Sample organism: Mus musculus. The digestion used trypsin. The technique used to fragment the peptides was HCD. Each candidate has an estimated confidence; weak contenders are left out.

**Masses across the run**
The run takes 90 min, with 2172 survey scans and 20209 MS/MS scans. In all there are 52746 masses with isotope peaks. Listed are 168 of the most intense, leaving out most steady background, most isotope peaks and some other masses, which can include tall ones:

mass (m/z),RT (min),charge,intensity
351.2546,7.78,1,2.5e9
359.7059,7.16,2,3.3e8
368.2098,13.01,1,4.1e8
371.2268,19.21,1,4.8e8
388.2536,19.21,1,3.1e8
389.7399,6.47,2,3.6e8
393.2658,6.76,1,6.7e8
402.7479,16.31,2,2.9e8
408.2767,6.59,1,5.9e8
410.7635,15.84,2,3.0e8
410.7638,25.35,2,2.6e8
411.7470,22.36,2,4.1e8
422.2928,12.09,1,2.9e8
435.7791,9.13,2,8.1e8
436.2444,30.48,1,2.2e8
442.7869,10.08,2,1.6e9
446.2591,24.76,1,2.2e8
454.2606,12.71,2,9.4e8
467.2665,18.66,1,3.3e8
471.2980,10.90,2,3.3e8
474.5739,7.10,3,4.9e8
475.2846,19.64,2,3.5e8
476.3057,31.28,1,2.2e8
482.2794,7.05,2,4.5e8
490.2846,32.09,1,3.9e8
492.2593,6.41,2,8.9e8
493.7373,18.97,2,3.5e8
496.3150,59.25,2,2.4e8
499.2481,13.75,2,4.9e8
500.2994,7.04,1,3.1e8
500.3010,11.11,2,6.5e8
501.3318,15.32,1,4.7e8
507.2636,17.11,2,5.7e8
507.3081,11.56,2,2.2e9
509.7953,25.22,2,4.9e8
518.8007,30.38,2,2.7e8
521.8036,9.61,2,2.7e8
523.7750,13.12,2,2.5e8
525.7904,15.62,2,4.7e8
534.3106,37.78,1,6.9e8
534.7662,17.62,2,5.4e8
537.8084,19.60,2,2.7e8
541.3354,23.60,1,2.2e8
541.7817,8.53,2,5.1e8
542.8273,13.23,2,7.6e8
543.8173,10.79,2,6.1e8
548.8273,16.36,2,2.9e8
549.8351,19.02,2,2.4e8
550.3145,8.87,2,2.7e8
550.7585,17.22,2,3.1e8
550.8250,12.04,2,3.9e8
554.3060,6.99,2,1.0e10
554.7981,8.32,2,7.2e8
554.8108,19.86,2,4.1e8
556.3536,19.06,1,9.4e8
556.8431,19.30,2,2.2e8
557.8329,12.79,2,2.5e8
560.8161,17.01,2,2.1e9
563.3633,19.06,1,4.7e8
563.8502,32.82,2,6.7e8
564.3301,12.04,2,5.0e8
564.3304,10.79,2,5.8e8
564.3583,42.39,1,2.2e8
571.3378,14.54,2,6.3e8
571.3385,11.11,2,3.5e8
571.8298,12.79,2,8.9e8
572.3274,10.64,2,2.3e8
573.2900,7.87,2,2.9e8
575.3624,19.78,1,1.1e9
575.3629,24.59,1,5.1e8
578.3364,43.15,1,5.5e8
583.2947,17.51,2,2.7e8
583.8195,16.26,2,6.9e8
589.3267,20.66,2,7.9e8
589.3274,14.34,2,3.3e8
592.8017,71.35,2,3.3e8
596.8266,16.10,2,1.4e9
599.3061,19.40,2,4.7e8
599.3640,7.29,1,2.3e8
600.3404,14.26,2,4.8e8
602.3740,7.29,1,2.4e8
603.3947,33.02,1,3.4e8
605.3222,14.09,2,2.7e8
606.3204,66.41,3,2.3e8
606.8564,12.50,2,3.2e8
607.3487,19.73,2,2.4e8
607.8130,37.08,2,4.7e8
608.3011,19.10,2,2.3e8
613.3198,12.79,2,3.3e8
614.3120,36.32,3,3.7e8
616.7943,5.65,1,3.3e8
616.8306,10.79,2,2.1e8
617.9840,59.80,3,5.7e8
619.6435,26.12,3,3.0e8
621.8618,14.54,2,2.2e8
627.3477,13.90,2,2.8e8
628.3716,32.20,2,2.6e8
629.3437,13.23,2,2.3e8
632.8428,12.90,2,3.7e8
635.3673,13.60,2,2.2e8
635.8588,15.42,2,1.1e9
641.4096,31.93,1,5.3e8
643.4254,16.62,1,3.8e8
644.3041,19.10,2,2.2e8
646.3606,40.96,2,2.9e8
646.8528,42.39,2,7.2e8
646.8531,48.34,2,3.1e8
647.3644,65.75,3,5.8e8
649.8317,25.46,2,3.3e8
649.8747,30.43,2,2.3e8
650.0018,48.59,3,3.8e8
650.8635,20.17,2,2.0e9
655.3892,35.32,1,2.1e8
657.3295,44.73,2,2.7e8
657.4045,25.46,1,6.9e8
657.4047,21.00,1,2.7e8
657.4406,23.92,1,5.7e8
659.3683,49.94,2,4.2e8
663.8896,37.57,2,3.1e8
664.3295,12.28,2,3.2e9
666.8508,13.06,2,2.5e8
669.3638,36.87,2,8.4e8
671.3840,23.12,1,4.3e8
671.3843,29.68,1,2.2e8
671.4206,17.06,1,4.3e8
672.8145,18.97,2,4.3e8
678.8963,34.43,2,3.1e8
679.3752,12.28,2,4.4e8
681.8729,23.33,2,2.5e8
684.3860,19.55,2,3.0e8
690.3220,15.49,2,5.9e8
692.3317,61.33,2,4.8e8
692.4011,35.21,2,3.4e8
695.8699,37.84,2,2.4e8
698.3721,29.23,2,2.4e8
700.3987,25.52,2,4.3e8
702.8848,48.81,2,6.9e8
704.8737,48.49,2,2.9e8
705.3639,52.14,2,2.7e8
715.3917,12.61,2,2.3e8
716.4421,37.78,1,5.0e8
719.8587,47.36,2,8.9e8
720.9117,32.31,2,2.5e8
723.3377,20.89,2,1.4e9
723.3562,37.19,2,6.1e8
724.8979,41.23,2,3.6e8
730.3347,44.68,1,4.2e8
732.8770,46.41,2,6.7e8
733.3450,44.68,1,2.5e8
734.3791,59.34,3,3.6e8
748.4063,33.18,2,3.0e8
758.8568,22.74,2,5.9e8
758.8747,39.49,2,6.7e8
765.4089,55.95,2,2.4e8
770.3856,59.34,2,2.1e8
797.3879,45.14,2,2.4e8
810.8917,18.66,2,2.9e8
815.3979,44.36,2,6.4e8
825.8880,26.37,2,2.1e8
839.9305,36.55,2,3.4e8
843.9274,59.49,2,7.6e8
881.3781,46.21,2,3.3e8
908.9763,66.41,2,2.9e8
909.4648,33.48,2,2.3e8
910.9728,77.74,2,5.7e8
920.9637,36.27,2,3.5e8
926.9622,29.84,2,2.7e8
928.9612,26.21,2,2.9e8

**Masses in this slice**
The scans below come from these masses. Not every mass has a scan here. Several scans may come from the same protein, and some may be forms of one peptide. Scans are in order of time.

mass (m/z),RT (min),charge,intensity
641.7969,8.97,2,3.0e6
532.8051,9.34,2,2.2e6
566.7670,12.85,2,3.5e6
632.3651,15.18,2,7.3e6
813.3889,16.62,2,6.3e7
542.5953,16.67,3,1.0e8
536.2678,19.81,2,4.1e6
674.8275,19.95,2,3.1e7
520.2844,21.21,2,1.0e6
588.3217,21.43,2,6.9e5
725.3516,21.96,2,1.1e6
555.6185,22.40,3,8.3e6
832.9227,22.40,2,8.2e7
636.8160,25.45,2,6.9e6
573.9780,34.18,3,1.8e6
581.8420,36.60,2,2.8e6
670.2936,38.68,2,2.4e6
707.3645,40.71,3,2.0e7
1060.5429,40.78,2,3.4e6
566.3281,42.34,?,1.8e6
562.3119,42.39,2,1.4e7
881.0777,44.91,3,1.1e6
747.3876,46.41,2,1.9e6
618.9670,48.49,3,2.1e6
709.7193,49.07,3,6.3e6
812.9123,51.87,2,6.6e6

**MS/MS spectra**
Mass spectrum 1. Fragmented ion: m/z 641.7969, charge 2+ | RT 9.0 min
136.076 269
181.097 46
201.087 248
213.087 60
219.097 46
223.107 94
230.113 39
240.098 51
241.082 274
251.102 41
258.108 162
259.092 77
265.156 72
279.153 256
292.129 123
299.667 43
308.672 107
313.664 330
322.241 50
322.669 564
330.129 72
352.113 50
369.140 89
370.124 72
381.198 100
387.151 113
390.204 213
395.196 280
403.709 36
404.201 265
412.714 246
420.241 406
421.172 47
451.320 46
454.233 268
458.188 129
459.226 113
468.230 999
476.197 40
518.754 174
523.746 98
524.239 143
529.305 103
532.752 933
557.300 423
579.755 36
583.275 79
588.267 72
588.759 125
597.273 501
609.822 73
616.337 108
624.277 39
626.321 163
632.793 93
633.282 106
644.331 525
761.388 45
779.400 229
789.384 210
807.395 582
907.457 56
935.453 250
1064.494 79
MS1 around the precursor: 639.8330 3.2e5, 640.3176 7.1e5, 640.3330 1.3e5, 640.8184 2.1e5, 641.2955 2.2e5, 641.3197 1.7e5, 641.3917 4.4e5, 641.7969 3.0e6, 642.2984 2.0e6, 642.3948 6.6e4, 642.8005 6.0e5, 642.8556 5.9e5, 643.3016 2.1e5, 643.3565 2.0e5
Putative IDs:
1. (+304.21)-DHSYQEEA: 99%
Protein: Myelin-oligodendrocyte glycoprotein (Mog, Q61885)
Fragment annotation: 136.076: Imm-Y, 201.087: y2-H2O, 219.097: y2, 223.107: SY-CO internal, 230.113: QE-CO internal, 240.098: QE-H2O internal, 241.082: EE-H2O internal, 251.102: SY internal, 258.108: QE internal, 259.092: EE internal, 292.129: YQ internal, 330.129: y3-H2O, 369.140: QEE-H2O internal, 387.151: QEE internal, 395.196: b4-H2O^2, 404.201: b4^2, 420.241: b1, 421.172: YQE internal, 458.188: y4-H2O, 459.226: b5-H2O^2, 468.230: b5^2, 476.197: y4, 523.746: b6-H2O^2, 524.239: b6-NH3^2, 529.305: a2, 532.752: b6^2, 557.300: b2, 588.267: b7-H2O^2, 588.759: b7-NH3^2, 597.273: b7^2, 616.337: a3, 626.321: b3-H2O, 632.793: precursor-H2O^2, 633.282: precursor-NH3^2, 644.331: b3, 779.400: a4, 789.384: b4-H2O, 807.395: b4, 907.457: a5, 935.453: b5, 1064.494: b6

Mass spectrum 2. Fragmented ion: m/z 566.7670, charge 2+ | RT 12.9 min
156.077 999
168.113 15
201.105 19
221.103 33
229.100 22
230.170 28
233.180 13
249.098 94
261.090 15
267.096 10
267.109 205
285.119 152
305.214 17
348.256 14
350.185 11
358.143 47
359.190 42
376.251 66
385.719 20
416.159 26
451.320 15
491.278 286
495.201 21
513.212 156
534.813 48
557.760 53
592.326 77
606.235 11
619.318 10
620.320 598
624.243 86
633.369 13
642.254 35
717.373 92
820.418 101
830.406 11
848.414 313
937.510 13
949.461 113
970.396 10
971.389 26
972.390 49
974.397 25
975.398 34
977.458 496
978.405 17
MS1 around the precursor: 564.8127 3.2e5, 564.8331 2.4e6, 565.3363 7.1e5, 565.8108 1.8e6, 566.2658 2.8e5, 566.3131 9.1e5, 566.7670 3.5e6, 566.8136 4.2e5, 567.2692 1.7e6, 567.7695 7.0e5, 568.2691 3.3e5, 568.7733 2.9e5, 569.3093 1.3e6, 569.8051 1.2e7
Putative IDs:
1. (+304.21)-ADEPMEH: 99%
Protein: Proteasome subunit alpha type-1 (Psma1, Q9R1P4)
Fragment annotation: 156.077: y1, 201.105: PM-CO internal, 229.100: PM internal, 261.090: ME internal, 267.109: y2-H2O, 285.119: y2, 305.214: whole tag, 348.256: a1, 358.143: EPM internal, 376.251: b1, 416.159: y3, 491.278: b2, 495.201: y4-H2O, 513.212: y4, 557.760: precursor-H2O^2, 592.326: a3, 620.320: b3, 624.243: y5-H2O, 642.254: y5, 717.373: b4, 820.418: a5, 830.406: b5-H2O, 848.414: b5, 949.461: a6, 977.458: b6

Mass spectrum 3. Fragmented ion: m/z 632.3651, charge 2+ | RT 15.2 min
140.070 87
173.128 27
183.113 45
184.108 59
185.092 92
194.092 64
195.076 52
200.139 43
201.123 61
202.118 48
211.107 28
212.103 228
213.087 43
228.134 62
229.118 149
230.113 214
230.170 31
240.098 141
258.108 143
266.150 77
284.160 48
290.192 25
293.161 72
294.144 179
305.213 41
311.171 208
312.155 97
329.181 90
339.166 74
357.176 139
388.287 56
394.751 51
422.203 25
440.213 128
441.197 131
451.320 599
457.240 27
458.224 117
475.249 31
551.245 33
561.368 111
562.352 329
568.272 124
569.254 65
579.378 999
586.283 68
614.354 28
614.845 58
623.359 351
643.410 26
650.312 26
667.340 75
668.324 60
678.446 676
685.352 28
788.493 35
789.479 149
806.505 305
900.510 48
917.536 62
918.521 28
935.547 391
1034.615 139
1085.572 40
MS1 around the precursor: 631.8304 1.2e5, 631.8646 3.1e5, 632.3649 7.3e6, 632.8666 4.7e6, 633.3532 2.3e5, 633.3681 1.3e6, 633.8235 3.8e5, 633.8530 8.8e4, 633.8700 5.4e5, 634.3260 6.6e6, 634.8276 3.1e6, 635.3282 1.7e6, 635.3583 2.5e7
Putative IDs:
1. QTVEQVQK(+304.21): 99%
Protein: PHD finger protein 24 (Phf24, Q80TL4)
Fragment annotation: 173.128: TV-CO internal, 183.113: TV-H2O internal, 200.139: QV-CO internal, 201.123: TV internal, 202.118: a2, 211.107: VE-H2O internal, 212.103: b2-H2O, 213.087: b2-NH3, 228.134: QV internal, 229.118: VE internal, 230.113: b2, 240.098: EQ-H2O internal, 258.108: EQ internal, 305.213: whole tag, 311.171: b3-H2O, 312.155: b3-NH3, 329.181: b3, 339.166: VEQ-H2O internal, 357.176: VEQ internal, 440.213: b4-H2O, 441.197: b4-NH3, 451.320: y1, 458.224: b4, 561.368: y2-H2O, 562.352: y2-NH3, 568.272: b5-H2O, 569.254: b5-NH3, 579.378: y2, 586.283: b5, 623.359: precursor-H2O^2, 667.340: b6-H2O, 668.324: b6-NH3, 678.446: y3, 685.352: b6, 788.493: y4-H2O, 789.479: y4-NH3, 806.505: y4, 917.536: y5-H2O, 918.521: y5-NH3, 935.547: y5, 1034.615: y6

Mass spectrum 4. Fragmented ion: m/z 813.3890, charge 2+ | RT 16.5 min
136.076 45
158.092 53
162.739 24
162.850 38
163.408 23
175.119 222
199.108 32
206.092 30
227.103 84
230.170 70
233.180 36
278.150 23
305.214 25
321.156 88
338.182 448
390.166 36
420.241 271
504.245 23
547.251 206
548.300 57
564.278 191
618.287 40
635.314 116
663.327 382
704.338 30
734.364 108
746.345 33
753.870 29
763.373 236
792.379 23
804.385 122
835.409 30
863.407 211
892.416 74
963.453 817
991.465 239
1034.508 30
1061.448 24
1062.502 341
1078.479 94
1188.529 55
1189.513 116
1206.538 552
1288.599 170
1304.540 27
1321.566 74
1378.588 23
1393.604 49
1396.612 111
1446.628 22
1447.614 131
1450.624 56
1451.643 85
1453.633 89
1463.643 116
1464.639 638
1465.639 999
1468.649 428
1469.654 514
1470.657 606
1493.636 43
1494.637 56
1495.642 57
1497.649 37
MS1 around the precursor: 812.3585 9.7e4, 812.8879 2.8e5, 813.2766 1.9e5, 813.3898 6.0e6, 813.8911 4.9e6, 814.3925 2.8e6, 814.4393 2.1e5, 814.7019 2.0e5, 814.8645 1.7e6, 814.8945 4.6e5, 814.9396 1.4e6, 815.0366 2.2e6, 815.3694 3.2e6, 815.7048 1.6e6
Putative IDs:
1. (+304.21)-DQDAEQAPEYR: 99%
Protein: Myelin-oligodendrocyte glycoprotein (Mog, Q61885)
Fragment annotation: 136.076: Imm-Y, 158.092: y1-NH3, 175.119: y1, 199.108: PE-CO internal, 227.103: PE internal, 305.214: whole tag, 321.156: y2-NH3, 338.182: y2, 390.166: PEY internal, 420.241: b1, 547.251: y4-NH3, 548.300: b2, 564.278: y4, 618.287: y5-NH3, 635.314: y5, 663.327: b3, 734.364: b4, 746.345: y6-NH3, 763.373: y6, 804.385: precursor-H2O^2, 835.409: a5, 863.407: b5, 892.416: y7, 963.453: y8, 991.465: b6, 1034.508: a7, 1061.448: y9-NH3, 1062.502: b7, 1078.479: y9, 1188.529: y10-H2O, 1189.513: y10-NH3, 1206.538: y10, 1288.599: b9

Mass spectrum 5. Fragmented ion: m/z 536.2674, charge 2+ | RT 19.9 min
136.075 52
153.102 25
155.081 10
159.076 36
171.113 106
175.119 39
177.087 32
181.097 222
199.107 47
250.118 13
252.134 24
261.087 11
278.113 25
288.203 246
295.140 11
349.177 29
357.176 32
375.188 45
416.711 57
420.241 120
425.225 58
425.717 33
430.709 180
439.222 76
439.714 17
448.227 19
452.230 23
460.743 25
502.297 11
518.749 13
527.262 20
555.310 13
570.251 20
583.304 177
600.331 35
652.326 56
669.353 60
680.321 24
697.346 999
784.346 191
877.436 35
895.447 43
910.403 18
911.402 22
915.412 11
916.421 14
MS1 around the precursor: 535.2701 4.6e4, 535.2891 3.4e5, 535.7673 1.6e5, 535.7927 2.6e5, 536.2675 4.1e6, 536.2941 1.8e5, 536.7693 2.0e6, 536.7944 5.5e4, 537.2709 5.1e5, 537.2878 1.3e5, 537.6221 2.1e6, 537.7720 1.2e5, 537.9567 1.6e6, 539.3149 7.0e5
Putative IDs:
1. (+304.21)-DYNPTAS: 85%
2. other: 15%
Protein: Hexokinase-1 (Hk1, P17710)
Fragment annotation: 136.075: Imm-Y, 159.076: y2-H2O, 171.113: PT-CO internal, 177.087: y2, 181.097: PT-H2O internal, 199.107: PT internal, 250.118: YN-CO internal, 278.113: YN internal, 357.176: y4-H2O, 375.188: y4, 420.241: b1, 527.262: precursor-H2O^2, 555.310: a2, 583.304: b2, 669.353: a3, 680.321: b3-NH3, 697.346: b3, 877.436: b5-H2O, 895.447: b5

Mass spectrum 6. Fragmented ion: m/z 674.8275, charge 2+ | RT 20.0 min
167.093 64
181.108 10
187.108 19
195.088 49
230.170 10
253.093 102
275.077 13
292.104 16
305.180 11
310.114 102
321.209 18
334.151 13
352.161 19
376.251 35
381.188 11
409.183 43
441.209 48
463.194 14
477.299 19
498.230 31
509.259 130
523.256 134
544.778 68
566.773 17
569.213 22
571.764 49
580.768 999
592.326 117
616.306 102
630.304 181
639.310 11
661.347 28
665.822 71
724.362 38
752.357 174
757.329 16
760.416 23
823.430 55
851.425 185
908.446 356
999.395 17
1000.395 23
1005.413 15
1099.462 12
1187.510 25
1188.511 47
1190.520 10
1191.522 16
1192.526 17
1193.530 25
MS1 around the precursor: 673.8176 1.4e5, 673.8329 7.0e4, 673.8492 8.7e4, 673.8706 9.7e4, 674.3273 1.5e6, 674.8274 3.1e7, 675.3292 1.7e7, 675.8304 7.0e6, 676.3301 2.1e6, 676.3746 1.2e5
Putative IDs:
1. (+304.21)-ATDC(+57.02)VGHDVA: 99%
Protein: Hexokinase-1 (Hk1, P17710)
Fragment annotation: 167.093: GH-CO internal, 195.088: GH internal, 253.093: HD internal, 310.114: GHD internal, 352.161: HDV internal, 376.251: b1, 409.183: VGHD internal, 441.209: y4, 477.299: b2, 498.230: y5, 523.256: b7^2, 571.764: b8-H2O^2, 580.768: b8^2, 592.326: b3, 630.304: b9^2, 665.822: precursor-H2O^2, 724.362: a4, 752.357: b4, 757.329: y7, 823.430: a5, 851.425: b5, 908.446: b6

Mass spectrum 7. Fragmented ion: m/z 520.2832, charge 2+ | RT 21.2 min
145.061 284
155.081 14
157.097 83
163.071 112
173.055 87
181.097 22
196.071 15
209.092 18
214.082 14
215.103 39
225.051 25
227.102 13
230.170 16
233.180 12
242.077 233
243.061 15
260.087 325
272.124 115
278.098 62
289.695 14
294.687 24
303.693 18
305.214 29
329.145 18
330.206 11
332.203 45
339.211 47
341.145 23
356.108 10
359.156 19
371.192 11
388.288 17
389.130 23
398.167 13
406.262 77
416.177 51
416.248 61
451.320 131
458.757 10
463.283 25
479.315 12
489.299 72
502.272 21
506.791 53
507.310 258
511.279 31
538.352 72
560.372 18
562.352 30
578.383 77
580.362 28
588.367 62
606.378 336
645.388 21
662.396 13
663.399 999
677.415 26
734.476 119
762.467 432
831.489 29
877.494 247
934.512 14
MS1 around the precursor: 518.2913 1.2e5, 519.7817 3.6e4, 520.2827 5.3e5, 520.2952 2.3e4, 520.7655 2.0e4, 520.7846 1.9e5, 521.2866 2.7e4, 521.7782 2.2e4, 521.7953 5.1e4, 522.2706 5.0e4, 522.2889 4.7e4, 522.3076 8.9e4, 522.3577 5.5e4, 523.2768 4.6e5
Putative IDs:
1. (+304.21)-TTVGVDGS: 99%
Protein: Hexokinase-1 (Hk1, P17710)
Fragment annotation: 145.061: y2-H2O, 157.097: VG internal, 163.071: y2, 173.055: DG internal, 215.103: VD internal, 260.087: y3-H2O, 272.124: GVD internal, 278.098: y3, 305.214: whole tag, 329.145: GVDG internal, 359.156: y4-H2O, 371.192: VGVD internal, 406.262: b1, 416.177: y5-H2O, 479.315: a2, 489.299: b2-H2O, 507.310: b2, 511.279: precursor-H2O^2, 578.383: a3, 588.367: b3-H2O, 606.378: b3, 645.388: b4-H2O, 663.399: b4, 734.476: a5, 762.467: b5, 877.494: b6, 934.512: b7

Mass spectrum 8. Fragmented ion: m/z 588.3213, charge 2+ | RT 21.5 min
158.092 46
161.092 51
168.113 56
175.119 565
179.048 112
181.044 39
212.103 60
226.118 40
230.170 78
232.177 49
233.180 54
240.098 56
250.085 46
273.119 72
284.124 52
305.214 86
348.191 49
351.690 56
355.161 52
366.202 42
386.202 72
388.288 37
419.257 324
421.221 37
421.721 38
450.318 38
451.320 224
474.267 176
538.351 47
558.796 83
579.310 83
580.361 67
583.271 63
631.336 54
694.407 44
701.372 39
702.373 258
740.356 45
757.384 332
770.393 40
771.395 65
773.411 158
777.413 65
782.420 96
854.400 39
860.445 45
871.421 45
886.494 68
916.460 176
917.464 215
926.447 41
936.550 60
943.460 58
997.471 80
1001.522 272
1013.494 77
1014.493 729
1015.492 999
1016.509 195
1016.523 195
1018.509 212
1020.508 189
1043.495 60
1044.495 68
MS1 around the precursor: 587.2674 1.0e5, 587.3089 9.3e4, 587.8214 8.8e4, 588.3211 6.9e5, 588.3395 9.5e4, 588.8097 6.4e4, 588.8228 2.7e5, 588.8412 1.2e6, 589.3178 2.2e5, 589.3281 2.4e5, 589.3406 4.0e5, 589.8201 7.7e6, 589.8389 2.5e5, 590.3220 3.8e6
Putative IDs:
1. (+304.21)-NPGEALDR: 99%
Protein: Phosphatidylinositol 4,5-bisphosphate 3-kinase catalytic subunit delta isoform (Pik3cd, O35904)
Fragment annotation: 158.092: y1-NH3, 175.119: y1, 273.119: y2-NH3, 284.124: PGE internal, 305.214: whole tag, 355.161: PGEA internal, 386.202: y3-NH3, 419.257: b1, 474.267: y4, 579.310: precursor-H2O^2, 583.271: PGEALD internal, 702.373: b4, 740.356: y7-NH3, 757.384: y7, 773.411: b5, 886.494: b6, 1001.522: b7

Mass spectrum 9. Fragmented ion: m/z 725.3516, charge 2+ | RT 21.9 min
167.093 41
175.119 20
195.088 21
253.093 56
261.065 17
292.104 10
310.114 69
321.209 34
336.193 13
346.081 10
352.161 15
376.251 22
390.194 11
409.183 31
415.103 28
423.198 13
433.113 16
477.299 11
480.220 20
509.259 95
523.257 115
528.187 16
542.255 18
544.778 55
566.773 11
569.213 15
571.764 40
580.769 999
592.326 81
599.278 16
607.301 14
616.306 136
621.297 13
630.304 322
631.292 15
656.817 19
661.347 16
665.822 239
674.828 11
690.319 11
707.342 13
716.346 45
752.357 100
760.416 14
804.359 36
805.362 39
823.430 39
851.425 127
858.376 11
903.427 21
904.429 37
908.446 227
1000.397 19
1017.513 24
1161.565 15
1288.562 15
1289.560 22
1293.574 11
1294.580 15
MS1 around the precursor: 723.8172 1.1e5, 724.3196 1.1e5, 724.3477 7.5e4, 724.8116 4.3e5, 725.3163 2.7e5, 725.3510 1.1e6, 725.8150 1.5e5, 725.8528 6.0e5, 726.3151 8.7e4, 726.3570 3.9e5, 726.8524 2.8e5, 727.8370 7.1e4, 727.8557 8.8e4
Compared with scan 6, the neutral mass is about 101.05 Da heavier. The peaks in common include scan 6's b2, b3, b4, b5, b6, b7^2, b8^2 and b9^2. Shifted by that mass: that scan's y4 to 542.255 (y5 here), y5 to 599.278 (y6 here), y7 to 858.376 (y8 here).
Putative IDs:
1. (+304.21)-ATDC(+57.02)VGHDVAT: 99%
Protein: Hexokinase-1 (Hk1, P17710)
Fragment annotation: 167.093: GH-CO internal, 195.088: GH internal, 253.093: HD internal, 310.114: GHD internal, 352.161: HDV internal, 376.251: b1, 409.183: VGHD internal, 423.198: HDVA internal, 477.299: b2, 523.257: b7^2, 542.255: y5, 571.764: b8-H2O^2, 580.769: b8^2, 592.326: b3, 599.278: y6, 621.297: b9-H2O^2, 630.304: b9^2, 656.817: b10-H2O^2, 665.822: b10^2, 716.346: precursor-H2O^2, 752.357: b4, 823.430: a5, 851.425: b5, 858.376: y8, 908.446: b6

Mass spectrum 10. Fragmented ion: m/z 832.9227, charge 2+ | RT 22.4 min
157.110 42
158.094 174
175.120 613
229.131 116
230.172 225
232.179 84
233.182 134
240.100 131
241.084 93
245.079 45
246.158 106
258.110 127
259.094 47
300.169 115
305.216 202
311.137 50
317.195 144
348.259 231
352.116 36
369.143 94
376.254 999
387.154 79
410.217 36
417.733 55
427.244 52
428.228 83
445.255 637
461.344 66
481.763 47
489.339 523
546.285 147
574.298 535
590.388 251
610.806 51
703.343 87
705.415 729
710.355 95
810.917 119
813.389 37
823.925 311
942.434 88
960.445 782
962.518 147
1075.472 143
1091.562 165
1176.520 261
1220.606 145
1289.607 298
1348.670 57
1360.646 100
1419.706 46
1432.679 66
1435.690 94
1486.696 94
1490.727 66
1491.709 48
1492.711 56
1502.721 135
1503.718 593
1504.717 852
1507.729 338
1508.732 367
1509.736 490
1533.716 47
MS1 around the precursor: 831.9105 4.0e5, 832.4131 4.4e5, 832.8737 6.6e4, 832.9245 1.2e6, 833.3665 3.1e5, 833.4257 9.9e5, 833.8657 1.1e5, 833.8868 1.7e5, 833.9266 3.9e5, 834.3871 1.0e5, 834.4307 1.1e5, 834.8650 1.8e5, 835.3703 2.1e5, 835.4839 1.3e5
Putative IDs:
1. (+304.21)-ALTDEQEEQAAR: 99%
Protein: PHD finger protein 24 (Phf24, Q80TL4)
Fragment annotation: 157.110: y1-H2O, 158.094: y1-NH3, 175.120: y1, 229.131: y2-NH3, 240.100: EQ-H2O internal, 241.084: EE-H2O internal, 245.079: DE internal, 246.158: y2, 258.110: EQ internal, 259.094: EE internal, 300.169: y3-NH3, 305.216: whole tag, 317.195: y3, 348.259: a1, 369.143: EQE-H2O internal, 376.254: b1, 387.154: EQE internal, 427.244: y4-H2O, 428.228: y4-NH3, 445.255: y4, 461.344: a2, 489.339: b2, 574.298: y5, 590.388: b3, 703.343: y6, 705.415: b4, 813.389: y7-H2O, 823.925: precursor-H2O^2, 942.434: y8-H2O, 960.445: y8, 962.518: b6, 1075.472: y9, 1091.562: b7, 1176.520: y10, 1220.606: b8, 1289.607: y11, 1348.670: b9, 1419.706: b10, 1490.727: b11

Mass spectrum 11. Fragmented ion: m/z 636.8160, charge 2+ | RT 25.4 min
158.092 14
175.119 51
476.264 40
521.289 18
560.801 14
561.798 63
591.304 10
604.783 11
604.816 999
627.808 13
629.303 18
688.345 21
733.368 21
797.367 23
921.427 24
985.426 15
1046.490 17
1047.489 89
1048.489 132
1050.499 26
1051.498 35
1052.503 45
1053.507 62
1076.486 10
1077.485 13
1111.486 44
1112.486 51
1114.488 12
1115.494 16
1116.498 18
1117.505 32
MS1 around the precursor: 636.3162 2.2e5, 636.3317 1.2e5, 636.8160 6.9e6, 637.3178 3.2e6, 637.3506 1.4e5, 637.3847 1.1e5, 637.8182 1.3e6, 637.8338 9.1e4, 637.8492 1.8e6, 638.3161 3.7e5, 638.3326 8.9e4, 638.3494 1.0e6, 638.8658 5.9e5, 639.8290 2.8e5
Putative IDs:
1. (+304.21)-SEM(+15.99)EMGLR: 90%
Protein: Hexokinase-1 (Hk1, P17710)
Fragment annotation: 158.092: y1-NH3, 175.119: y1, 476.264: y4, 521.289: b2, 604.816: precursor-CH4SO^2, 627.808: precursor-H2O^2, 688.345: y6-CH4SO, 733.368: b4-CH4SO, 797.367: b4, 921.427: b6-CH4SO, 985.426: b6

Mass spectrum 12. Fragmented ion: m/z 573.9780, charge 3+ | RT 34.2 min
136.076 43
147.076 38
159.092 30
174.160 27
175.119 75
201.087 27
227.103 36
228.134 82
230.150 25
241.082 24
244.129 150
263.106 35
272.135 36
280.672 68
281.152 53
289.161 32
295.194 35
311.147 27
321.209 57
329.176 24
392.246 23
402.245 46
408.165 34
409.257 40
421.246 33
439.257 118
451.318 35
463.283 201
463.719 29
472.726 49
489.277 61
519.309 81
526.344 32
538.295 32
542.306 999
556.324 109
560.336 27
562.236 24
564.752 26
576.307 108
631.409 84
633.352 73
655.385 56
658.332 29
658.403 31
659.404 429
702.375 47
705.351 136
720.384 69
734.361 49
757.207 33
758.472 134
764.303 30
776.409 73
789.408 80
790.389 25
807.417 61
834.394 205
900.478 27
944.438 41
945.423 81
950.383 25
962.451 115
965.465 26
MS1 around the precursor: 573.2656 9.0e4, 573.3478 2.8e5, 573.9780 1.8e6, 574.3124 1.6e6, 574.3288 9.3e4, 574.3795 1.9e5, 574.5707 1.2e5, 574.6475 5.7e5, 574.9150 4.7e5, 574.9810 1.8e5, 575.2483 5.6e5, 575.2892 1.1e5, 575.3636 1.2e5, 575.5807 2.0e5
Putative IDs:
1. (+304.21)-SAPVVQEESSINR: 99%
Protein: PHD finger protein 24 (Phf24, Q80TL4)
Fragment annotation: 175.119: y1, 272.135: y2-NH3, 289.161: y2, 392.246: b1, 402.245: y3, 463.283: b2, 472.726: y8-H2O^2, 489.277: y4, 560.336: b3, 576.307: y5, 631.409: a4, 659.404: b4, 705.351: y6, 758.472: b5, 834.394: y7, 944.438: y8-H2O, 945.423: y8-NH3, 962.451: y8

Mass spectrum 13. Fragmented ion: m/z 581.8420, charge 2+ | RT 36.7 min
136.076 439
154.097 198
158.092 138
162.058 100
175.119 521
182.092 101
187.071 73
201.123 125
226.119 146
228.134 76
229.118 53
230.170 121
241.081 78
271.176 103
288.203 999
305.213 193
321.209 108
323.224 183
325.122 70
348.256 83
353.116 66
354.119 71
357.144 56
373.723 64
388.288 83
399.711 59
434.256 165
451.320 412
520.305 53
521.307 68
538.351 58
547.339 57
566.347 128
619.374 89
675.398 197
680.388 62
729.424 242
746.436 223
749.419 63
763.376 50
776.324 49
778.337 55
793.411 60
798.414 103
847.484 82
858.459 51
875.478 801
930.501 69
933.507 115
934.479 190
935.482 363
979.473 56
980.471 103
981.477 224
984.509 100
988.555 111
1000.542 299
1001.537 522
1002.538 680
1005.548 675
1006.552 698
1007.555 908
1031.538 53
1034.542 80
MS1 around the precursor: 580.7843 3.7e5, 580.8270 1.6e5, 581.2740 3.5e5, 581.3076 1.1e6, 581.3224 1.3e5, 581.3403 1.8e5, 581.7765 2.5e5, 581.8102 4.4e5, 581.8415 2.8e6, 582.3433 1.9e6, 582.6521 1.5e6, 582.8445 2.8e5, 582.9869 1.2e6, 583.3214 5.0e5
Putative IDs:
1. (+304.21)-ELQAEIR: 45%
2. (+304.21)-ELQAELR: 45%
Protein: Protein C19orf12 homolog (Q8WUR0) (or a close relative)
Fragment annotation (top candidate): 158.092: y1-NH3, 175.119: y1, 271.176: y2-NH3, 288.203: y2, 305.213: whole tag, 434.256: b1, 547.339: b2, 675.398: b3, 729.424: y6, 746.436: b4, 847.484: a5, 858.459: b5-NH3, 875.478: b5, 988.555: b6

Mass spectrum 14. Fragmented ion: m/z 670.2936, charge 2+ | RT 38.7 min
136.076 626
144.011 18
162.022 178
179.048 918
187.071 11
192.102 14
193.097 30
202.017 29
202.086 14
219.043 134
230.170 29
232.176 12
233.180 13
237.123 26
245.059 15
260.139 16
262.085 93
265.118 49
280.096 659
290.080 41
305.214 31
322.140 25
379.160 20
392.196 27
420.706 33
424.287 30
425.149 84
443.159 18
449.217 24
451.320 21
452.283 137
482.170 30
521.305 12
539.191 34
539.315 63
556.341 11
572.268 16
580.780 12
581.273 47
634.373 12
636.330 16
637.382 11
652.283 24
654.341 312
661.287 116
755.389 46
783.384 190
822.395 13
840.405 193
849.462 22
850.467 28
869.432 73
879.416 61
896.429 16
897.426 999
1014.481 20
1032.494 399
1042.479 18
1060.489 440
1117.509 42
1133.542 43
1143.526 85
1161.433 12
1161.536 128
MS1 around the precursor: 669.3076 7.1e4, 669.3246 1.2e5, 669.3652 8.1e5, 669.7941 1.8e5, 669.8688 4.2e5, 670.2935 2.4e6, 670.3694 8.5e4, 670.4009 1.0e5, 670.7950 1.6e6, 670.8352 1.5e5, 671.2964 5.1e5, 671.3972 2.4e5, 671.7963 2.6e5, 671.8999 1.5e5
Putative IDs:
1. (+304.21)-FSDEGGYTC(+57.02): 99%
Protein: Myelin-oligodendrocyte glycoprotein (Mog, Q61885)
Fragment annotation: 136.076: Imm-Y, 179.048: y1, 187.071: EG internal, 237.123: YT-CO internal, 262.085: y2-H2O, 265.118: YT internal, 280.096: y2, 305.214: whole tag, 322.140: GYT internal, 379.160: GGYT internal, 424.287: a1, 425.149: y3-H2O, 443.159: y3, 452.283: b1, 482.170: y4-H2O, 521.305: b2-H2O, 539.191: y5-H2O, 539.315: b2, 636.330: b3-H2O, 654.341: b3, 661.287: precursor-H2O^2, 755.389: a4, 783.384: b4, 822.395: b5-H2O, 840.405: b5, 869.432: a6, 879.416: b6-H2O, 897.426: b6, 1032.494: a7, 1042.479: b7-H2O, 1060.489: b7, 1133.542: a8, 1143.526: b8-H2O, 1161.536: b8

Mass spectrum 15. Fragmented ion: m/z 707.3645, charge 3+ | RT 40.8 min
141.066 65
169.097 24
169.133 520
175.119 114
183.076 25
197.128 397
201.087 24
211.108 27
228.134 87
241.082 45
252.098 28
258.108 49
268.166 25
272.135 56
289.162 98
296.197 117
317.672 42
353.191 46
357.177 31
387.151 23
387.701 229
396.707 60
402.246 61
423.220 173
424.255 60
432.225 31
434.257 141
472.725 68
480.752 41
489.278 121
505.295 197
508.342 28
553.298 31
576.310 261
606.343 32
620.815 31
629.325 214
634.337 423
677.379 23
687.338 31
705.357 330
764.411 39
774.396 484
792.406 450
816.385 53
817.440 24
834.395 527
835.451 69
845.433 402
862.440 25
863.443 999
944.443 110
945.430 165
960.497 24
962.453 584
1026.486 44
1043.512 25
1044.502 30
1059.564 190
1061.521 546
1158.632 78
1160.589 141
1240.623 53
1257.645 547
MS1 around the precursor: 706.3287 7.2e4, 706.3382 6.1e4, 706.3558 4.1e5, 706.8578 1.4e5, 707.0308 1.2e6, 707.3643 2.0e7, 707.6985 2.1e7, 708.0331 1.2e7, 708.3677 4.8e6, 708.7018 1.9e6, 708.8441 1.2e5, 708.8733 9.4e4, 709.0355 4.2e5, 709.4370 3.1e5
Relative to scan 12, this peptide measures about 400.16 Da heavier. Recurring here: that scan's y1, y2, y3, y4, y5, y6, y7 and y8. Shifted by that mass: scan 12's b1 to 792.406 (b5 here), b2 to 863.443 (b6 here), b3 to 960.497 (b7 here), b4 to 1059.564 (b8 here), b5 to 1158.632 (b9 here).
Putative IDs:
1. (+304.21)-EAEASAPVVQEESSINR: 99%
Protein: PHD finger protein 24 (Phf24, Q80TL4)
Fragment annotation: 169.097: AP internal, 169.133: PV-CO internal, 175.119: y1, 183.076: AE-H2O internal, 197.128: PV internal, 201.087: AE internal, 228.134: VQ internal, 258.108: QE internal, 268.166: APV internal, 272.135: y2-NH3, 289.162: y2, 296.197: PVV internal, 357.177: VQE internal, 387.151: QEE internal, 402.246: y3, 424.255: PVVQ internal, 434.257: b1, 472.725: y8-H2O^2, 489.278: y4, 505.295: b2, 553.298: PVVQE internal, 576.310: y5, 606.343: a3, 620.815: y11-NH3^2, 629.325: y11^2, 634.337: b3, 687.338: y6-H2O, 705.357: y6, 764.411: a5, 774.396: b5-H2O, 792.406: b5, 816.385: y7-H2O, 834.395: y7, 835.451: a6, 845.433: b6-H2O, 863.443: b6, 944.443: y8-H2O, 945.430: y8-NH3, 960.497: b7, 962.453: y8, 1043.512: y9-H2O, 1044.502: y9-NH3, 1059.564: b8, 1061.521: y9, 1158.632: b9, 1160.589: y10, 1240.623: y11-NH3, 1257.645: y11

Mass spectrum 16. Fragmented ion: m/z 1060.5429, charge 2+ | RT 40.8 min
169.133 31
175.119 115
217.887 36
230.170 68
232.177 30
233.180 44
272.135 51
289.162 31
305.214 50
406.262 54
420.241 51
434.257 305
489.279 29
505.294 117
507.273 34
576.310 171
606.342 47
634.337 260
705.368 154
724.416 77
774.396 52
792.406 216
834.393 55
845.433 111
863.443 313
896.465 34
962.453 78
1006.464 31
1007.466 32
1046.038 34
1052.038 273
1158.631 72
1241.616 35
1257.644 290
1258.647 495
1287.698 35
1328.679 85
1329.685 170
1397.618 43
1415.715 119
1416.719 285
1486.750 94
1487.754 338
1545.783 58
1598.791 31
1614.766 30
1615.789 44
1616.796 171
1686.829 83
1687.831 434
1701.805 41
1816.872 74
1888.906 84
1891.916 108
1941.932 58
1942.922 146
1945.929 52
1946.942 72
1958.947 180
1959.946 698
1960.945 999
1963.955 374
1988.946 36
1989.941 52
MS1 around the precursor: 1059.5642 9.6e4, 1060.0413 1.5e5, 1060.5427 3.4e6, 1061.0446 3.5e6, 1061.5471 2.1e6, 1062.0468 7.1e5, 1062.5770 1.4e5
The same neutral mass as scan 15, in a different charge state and at about the same time. Shared peaks include scan 15's b9, y1, y2, y4, y5, y7, y8 and y11.
Putative IDs:
1. (+304.21)-EAEASAPVVQEESSINR: 99%
Protein: PHD finger protein 24 (Phf24, Q80TL4)
Fragment annotation: 175.119: y1, 272.135: y2-NH3, 289.162: y2, 305.214: whole tag, 406.262: a1, 434.257: b1, 489.279: y4, 505.294: b2, 576.310: y5, 606.342: a3, 634.337: b3, 705.368: b4, 774.396: b5-H2O, 792.406: b5, 834.393: y7, 845.433: b6-H2O, 863.443: b6, 962.453: y8, 1052.038: precursor-NH3^2, 1158.631: b9, 1257.644: y11, 1328.679: y12, 1486.750: y14, 1615.789: y15, 1686.829: y16, 1701.805: b14-NH3

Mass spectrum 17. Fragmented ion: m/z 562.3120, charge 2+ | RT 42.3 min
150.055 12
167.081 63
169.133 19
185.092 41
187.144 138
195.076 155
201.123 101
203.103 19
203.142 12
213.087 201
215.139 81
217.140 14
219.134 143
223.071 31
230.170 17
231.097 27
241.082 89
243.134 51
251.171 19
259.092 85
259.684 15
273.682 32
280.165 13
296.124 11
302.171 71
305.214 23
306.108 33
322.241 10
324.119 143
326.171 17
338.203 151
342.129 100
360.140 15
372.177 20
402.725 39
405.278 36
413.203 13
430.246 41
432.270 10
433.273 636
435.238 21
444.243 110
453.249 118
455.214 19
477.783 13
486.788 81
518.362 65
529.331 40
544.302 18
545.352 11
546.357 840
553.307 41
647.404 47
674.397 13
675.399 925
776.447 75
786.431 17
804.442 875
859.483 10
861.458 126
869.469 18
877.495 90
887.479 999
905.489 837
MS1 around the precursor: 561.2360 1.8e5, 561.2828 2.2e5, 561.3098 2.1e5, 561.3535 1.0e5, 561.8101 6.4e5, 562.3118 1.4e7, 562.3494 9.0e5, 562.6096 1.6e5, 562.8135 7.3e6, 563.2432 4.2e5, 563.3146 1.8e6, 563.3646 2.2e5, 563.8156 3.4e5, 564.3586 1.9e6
Putative IDs:
1. (+304.21)-QIEETLS: 95%
Protein: Hexokinase-1 (Hk1, P17710)
Fragment annotation: 187.144: TL-CO internal, 201.123: y2-H2O, 203.103: ET-CO internal, 213.087: ET-H2O internal, 215.139: TL internal, 219.134: y2, 231.097: ET internal, 241.082: EE-H2O internal, 243.134: IE internal, 259.092: EE internal, 302.171: y3-H2O, 305.214: whole tag, 342.129: EET-H2O internal, 360.140: EET internal, 372.177: IEE internal, 405.278: a1, 433.273: b1, 518.362: a2, 529.331: b2-NH3, 546.357: b2, 553.307: precursor-H2O^2, 647.404: a3, 675.399: b3, 776.447: a4, 786.431: b4-H2O, 804.442: b4, 877.495: a5, 887.479: b5-H2O, 905.489: b5

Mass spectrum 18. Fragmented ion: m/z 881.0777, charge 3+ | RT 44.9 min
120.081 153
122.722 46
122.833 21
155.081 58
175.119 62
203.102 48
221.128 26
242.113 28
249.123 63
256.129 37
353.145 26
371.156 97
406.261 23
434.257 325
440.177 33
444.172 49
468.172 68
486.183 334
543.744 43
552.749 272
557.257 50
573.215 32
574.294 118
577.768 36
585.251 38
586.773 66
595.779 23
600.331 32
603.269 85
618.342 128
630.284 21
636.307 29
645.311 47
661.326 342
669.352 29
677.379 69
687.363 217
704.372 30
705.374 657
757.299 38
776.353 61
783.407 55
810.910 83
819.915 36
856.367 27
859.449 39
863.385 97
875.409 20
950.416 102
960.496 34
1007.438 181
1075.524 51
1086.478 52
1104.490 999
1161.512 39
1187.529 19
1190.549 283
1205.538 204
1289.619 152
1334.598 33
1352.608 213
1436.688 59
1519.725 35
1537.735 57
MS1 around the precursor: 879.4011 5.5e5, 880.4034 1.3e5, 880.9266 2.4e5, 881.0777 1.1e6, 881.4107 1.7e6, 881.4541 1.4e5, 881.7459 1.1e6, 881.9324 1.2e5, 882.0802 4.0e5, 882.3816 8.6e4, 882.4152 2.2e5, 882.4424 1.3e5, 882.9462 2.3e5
Putative IDs:
1. (+304.21)-EPSSPGTDDVFTPGSSDSPSSQR: 99%
Protein: Sodium/hydrogen exchanger 1 (Slc9a1, Q61165)
Fragment annotation: 120.081: Imm-F, 155.081: PG internal, 175.119: y1, 221.128: FT-CO internal, 242.113: SPG internal, 249.123: FT internal, 256.129: PGT internal, 371.156: PGTD internal, 406.261: a1, 434.257: b1, 444.172: PGSSD internal, 486.183: PGTDD internal, 543.744: y11-H2O^2, 552.749: y11^2, 574.294: y5, 585.251: PGTDDV internal, 600.331: b3-H2O, 603.269: y12^2, 618.342: b3, 661.326: y6, 677.379: a4, 687.363: b4-H2O, 705.374: b4, 776.353: y7, 859.449: b6, 863.385: y8, 875.409: precursor-NH3^3, 950.416: y9, 960.496: b7, 1007.438: y10, 1075.524: b8, 1086.478: y11-H2O, 1104.490: y11, 1187.529: y12-H2O, 1190.549: b9, 1205.538: y12, 1289.619: b10, 1334.598: y13-H2O, 1352.608: y13, 1436.688: b11, 1519.725: b12-H2O, 1537.735: b12

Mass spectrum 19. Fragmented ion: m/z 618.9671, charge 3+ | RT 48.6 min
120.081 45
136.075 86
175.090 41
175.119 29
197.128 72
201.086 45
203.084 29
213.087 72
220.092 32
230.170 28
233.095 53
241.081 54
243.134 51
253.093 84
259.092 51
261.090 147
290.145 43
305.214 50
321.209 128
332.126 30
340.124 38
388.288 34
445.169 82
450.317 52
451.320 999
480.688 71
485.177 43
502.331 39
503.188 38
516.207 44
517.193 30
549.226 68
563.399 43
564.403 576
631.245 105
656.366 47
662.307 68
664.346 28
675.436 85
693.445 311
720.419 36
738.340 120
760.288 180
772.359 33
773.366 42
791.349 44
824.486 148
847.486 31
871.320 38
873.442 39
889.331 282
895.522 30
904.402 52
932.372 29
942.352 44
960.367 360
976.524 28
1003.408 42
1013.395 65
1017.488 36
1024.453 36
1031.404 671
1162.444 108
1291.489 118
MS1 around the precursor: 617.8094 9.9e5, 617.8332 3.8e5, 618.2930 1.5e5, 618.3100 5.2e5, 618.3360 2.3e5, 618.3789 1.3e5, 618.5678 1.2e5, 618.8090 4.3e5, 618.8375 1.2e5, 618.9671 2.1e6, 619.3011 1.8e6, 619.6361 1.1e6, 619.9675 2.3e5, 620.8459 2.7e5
Putative IDs:
1. DHSYQEEAAMELK(+304.21): 99%
Protein: Myelin-oligodendrocyte glycoprotein (Mog, Q61885)
Fragment annotation: 136.075: Imm-Y, 175.090: AM-CO internal, 201.086: EA internal, 203.084: AM internal, 233.095: ME-CO internal, 241.081: EE-H2O internal, 243.134: EL internal, 253.093: b2, 259.092: EE internal, 261.090: ME internal, 305.214: whole tag, 332.126: AME internal, 340.124: b3, 445.169: b7^2, 451.320: y1, 480.688: b8^2, 485.177: b4-H2O, 503.188: b4, 516.207: b9^2, 564.403: y2, 631.245: b5, 675.436: y3-H2O, 693.445: y3, 760.288: b6, 824.486: y4, 871.320: b7-H2O, 889.331: b7, 895.522: y5, 932.372: a8, 942.352: b8-H2O, 960.367: b8, 1003.408: a9, 1013.395: b9-H2O, 1031.404: b9, 1162.444: b10, 1291.489: b11

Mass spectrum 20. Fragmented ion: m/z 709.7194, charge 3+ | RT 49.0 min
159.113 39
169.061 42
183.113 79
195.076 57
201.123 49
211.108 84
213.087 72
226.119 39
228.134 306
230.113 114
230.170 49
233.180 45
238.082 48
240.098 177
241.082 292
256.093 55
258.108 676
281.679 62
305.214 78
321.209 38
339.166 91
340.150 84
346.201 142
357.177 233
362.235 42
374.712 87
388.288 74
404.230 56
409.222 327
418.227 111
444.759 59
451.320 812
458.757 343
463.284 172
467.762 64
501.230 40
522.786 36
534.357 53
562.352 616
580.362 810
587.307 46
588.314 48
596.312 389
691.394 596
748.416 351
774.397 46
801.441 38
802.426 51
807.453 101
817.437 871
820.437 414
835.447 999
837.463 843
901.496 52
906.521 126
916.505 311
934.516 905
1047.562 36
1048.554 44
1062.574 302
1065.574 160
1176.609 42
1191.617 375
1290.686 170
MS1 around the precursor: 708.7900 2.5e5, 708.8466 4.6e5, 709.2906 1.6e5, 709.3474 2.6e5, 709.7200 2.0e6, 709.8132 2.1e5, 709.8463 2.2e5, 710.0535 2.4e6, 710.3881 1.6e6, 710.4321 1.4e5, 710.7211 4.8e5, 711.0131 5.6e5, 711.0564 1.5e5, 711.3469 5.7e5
Putative IDs:
1. (+304.21)-GTVEGSVQEVQEEK(+304.21): 99%
Protein: PHD finger protein 24 (Phf24, Q80TL4)
Fragment annotation: 183.113: TV-H2O internal, 201.123: TV internal, 228.134: VQ internal, 230.113: QE-CO internal, 240.098: QE-H2O internal, 258.108: QE internal, 281.679: y2-H2O^2, 305.214: whole tag, 339.166: VQE-H2O internal, 346.201: y3-H2O^2, 357.177: VQE internal, 362.235: b1, 451.320: y1, 463.284: b2, 534.357: a3, 562.352: b3, 580.362: y2, 588.314: y7-H2O^2, 691.394: b4, 748.416: b5, 774.397: y11-H2O^2, 807.453: a6, 817.437: b6-H2O, 820.437: y4-NH3, 835.447: b6, 837.463: y4, 906.521: a7, 916.505: b7-H2O, 934.516: b7, 1047.562: y6-H2O, 1048.554: y6-NH3, 1062.574: b8, 1065.574: y6, 1176.609: y7-NH3, 1191.617: b9, 1290.686: b10

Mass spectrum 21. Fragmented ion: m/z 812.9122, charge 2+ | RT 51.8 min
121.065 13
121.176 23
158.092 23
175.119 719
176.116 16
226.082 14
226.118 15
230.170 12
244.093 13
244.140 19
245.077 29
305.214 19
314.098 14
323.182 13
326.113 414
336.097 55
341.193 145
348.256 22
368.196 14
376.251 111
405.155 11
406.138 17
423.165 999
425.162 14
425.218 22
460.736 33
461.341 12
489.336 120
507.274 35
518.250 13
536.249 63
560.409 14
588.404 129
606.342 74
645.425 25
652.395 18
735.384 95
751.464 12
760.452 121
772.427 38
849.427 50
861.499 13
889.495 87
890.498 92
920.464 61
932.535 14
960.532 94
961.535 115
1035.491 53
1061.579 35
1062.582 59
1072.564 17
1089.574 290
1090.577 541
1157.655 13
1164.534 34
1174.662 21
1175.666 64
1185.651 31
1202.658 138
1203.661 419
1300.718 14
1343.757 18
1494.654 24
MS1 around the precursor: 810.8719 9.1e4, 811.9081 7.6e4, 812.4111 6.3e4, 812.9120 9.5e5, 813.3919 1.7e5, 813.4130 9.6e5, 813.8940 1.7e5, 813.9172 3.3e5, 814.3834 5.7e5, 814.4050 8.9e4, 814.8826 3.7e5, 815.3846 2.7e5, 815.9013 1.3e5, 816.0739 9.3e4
Putative IDs:
1. (+304.21)-ALVGDEAELPC(+47.98)R: 90%
Protein: Myelin-oligodendrocyte glycoprotein (Mog, Q61885)
Fragment annotation: 158.092: y1-NH3, 175.119: y1, 245.077: DE internal, 305.214: whole tag, 326.113: y2, 348.256: a1, 376.251: b1, 405.155: y3-H2O, 406.138: y3-NH3, 423.165: y3, 461.341: a2, 489.336: b2, 536.249: y4, 560.409: a3, 588.404: b3, 645.425: b4, 760.452: b5, 861.499: a6, 889.495: b6, 890.498: b6 isotope, 932.535: a7, 960.532: b7, 1061.579: a8, 1089.574: b8, 1174.662: a9, 1202.658: b9

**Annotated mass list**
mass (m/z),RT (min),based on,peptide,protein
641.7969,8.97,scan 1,(+304.21)-DHSYQEEA,Mog
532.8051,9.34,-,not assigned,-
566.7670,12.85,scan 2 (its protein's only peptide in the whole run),(+304.21)-ADEPMEH,Psma1 (rests on one peptide)
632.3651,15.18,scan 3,QTVEQVQK(+304.21),Phf24
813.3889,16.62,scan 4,(+304.21)-DQDAEQAPEYR,Mog
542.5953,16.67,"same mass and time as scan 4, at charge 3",(+304.21)-DQDAEQAPEYR,Mog
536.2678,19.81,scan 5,(+304.21)-DYNPTAS,Hk1
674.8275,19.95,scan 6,(+304.21)-ATDC(+57.02)VGHDVA,Hk1
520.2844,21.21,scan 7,(+304.21)-TTVGVDGS,Hk1
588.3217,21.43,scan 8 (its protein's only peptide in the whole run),(+304.21)-NPGEALDR,Pik3cd (rests on one peptide)
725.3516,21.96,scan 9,(+304.21)-ATDC(+57.02)VGHDVAT,Hk1
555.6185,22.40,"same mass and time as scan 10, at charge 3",(+304.21)-ALTDEQEEQAAR,Phf24
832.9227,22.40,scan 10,(+304.21)-ALTDEQEEQAAR,Phf24
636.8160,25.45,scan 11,(+304.21)-SEM(+15.99)EMGLR,Hk1
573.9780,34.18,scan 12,(+304.21)-SAPVVQEESSINR,Phf24
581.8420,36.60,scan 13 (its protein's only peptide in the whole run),(+304.21)-ELQAEIR (I or L uncertain),Protein C19orf12 homolog (Q8WUR0) (or a close relative) (rests on one peptide)
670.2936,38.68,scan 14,(+304.21)-FSDEGGYTC(+57.02),Mog
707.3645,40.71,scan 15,(+304.21)-EAEASAPVVQEESSINR,Phf24
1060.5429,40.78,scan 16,(+304.21)-EAEASAPVVQEESSINR,Phf24
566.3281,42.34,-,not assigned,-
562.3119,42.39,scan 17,(+304.21)-QIEETLS,Hk1
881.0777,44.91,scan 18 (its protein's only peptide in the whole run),(+304.21)-EPSSPGTDDVFTPGSSDSPSSQR,Slc9a1 (rests on one peptide)
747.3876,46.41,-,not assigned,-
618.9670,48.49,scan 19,DHSYQEEAAMELK(+304.21),Mog
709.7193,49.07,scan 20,(+304.21)-GTVEGSVQEVQEEK(+304.21),Phf24
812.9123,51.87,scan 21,(+304.21)-ALVGDEAELPC(+47.98)R,Mog

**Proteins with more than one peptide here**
- Scans 1, 4, 14, 19 and 21: 5 peptides of Myelin-oligodendrocyte glycoprotein (Mog, Q61885). These scans cover residues 42-53, 84-94, 118-126 and 130-142 of its 246 residues.
- Scans 3, 10, 12, 15, 16 and 20: 5 peptides of PHD finger protein 24 (Phf24, Q80TL4). These scans cover residues 9-16, 46-76 and 239-250 of its 400 residues.
- Scans 5, 6, 7, 9, 11 and 17: 6 peptides of Hexokinase-1 (Hk1, P17710). These scans cover residues 110-116, 464-471, 525-531, 549-556 and 681-691 of its 974 residues.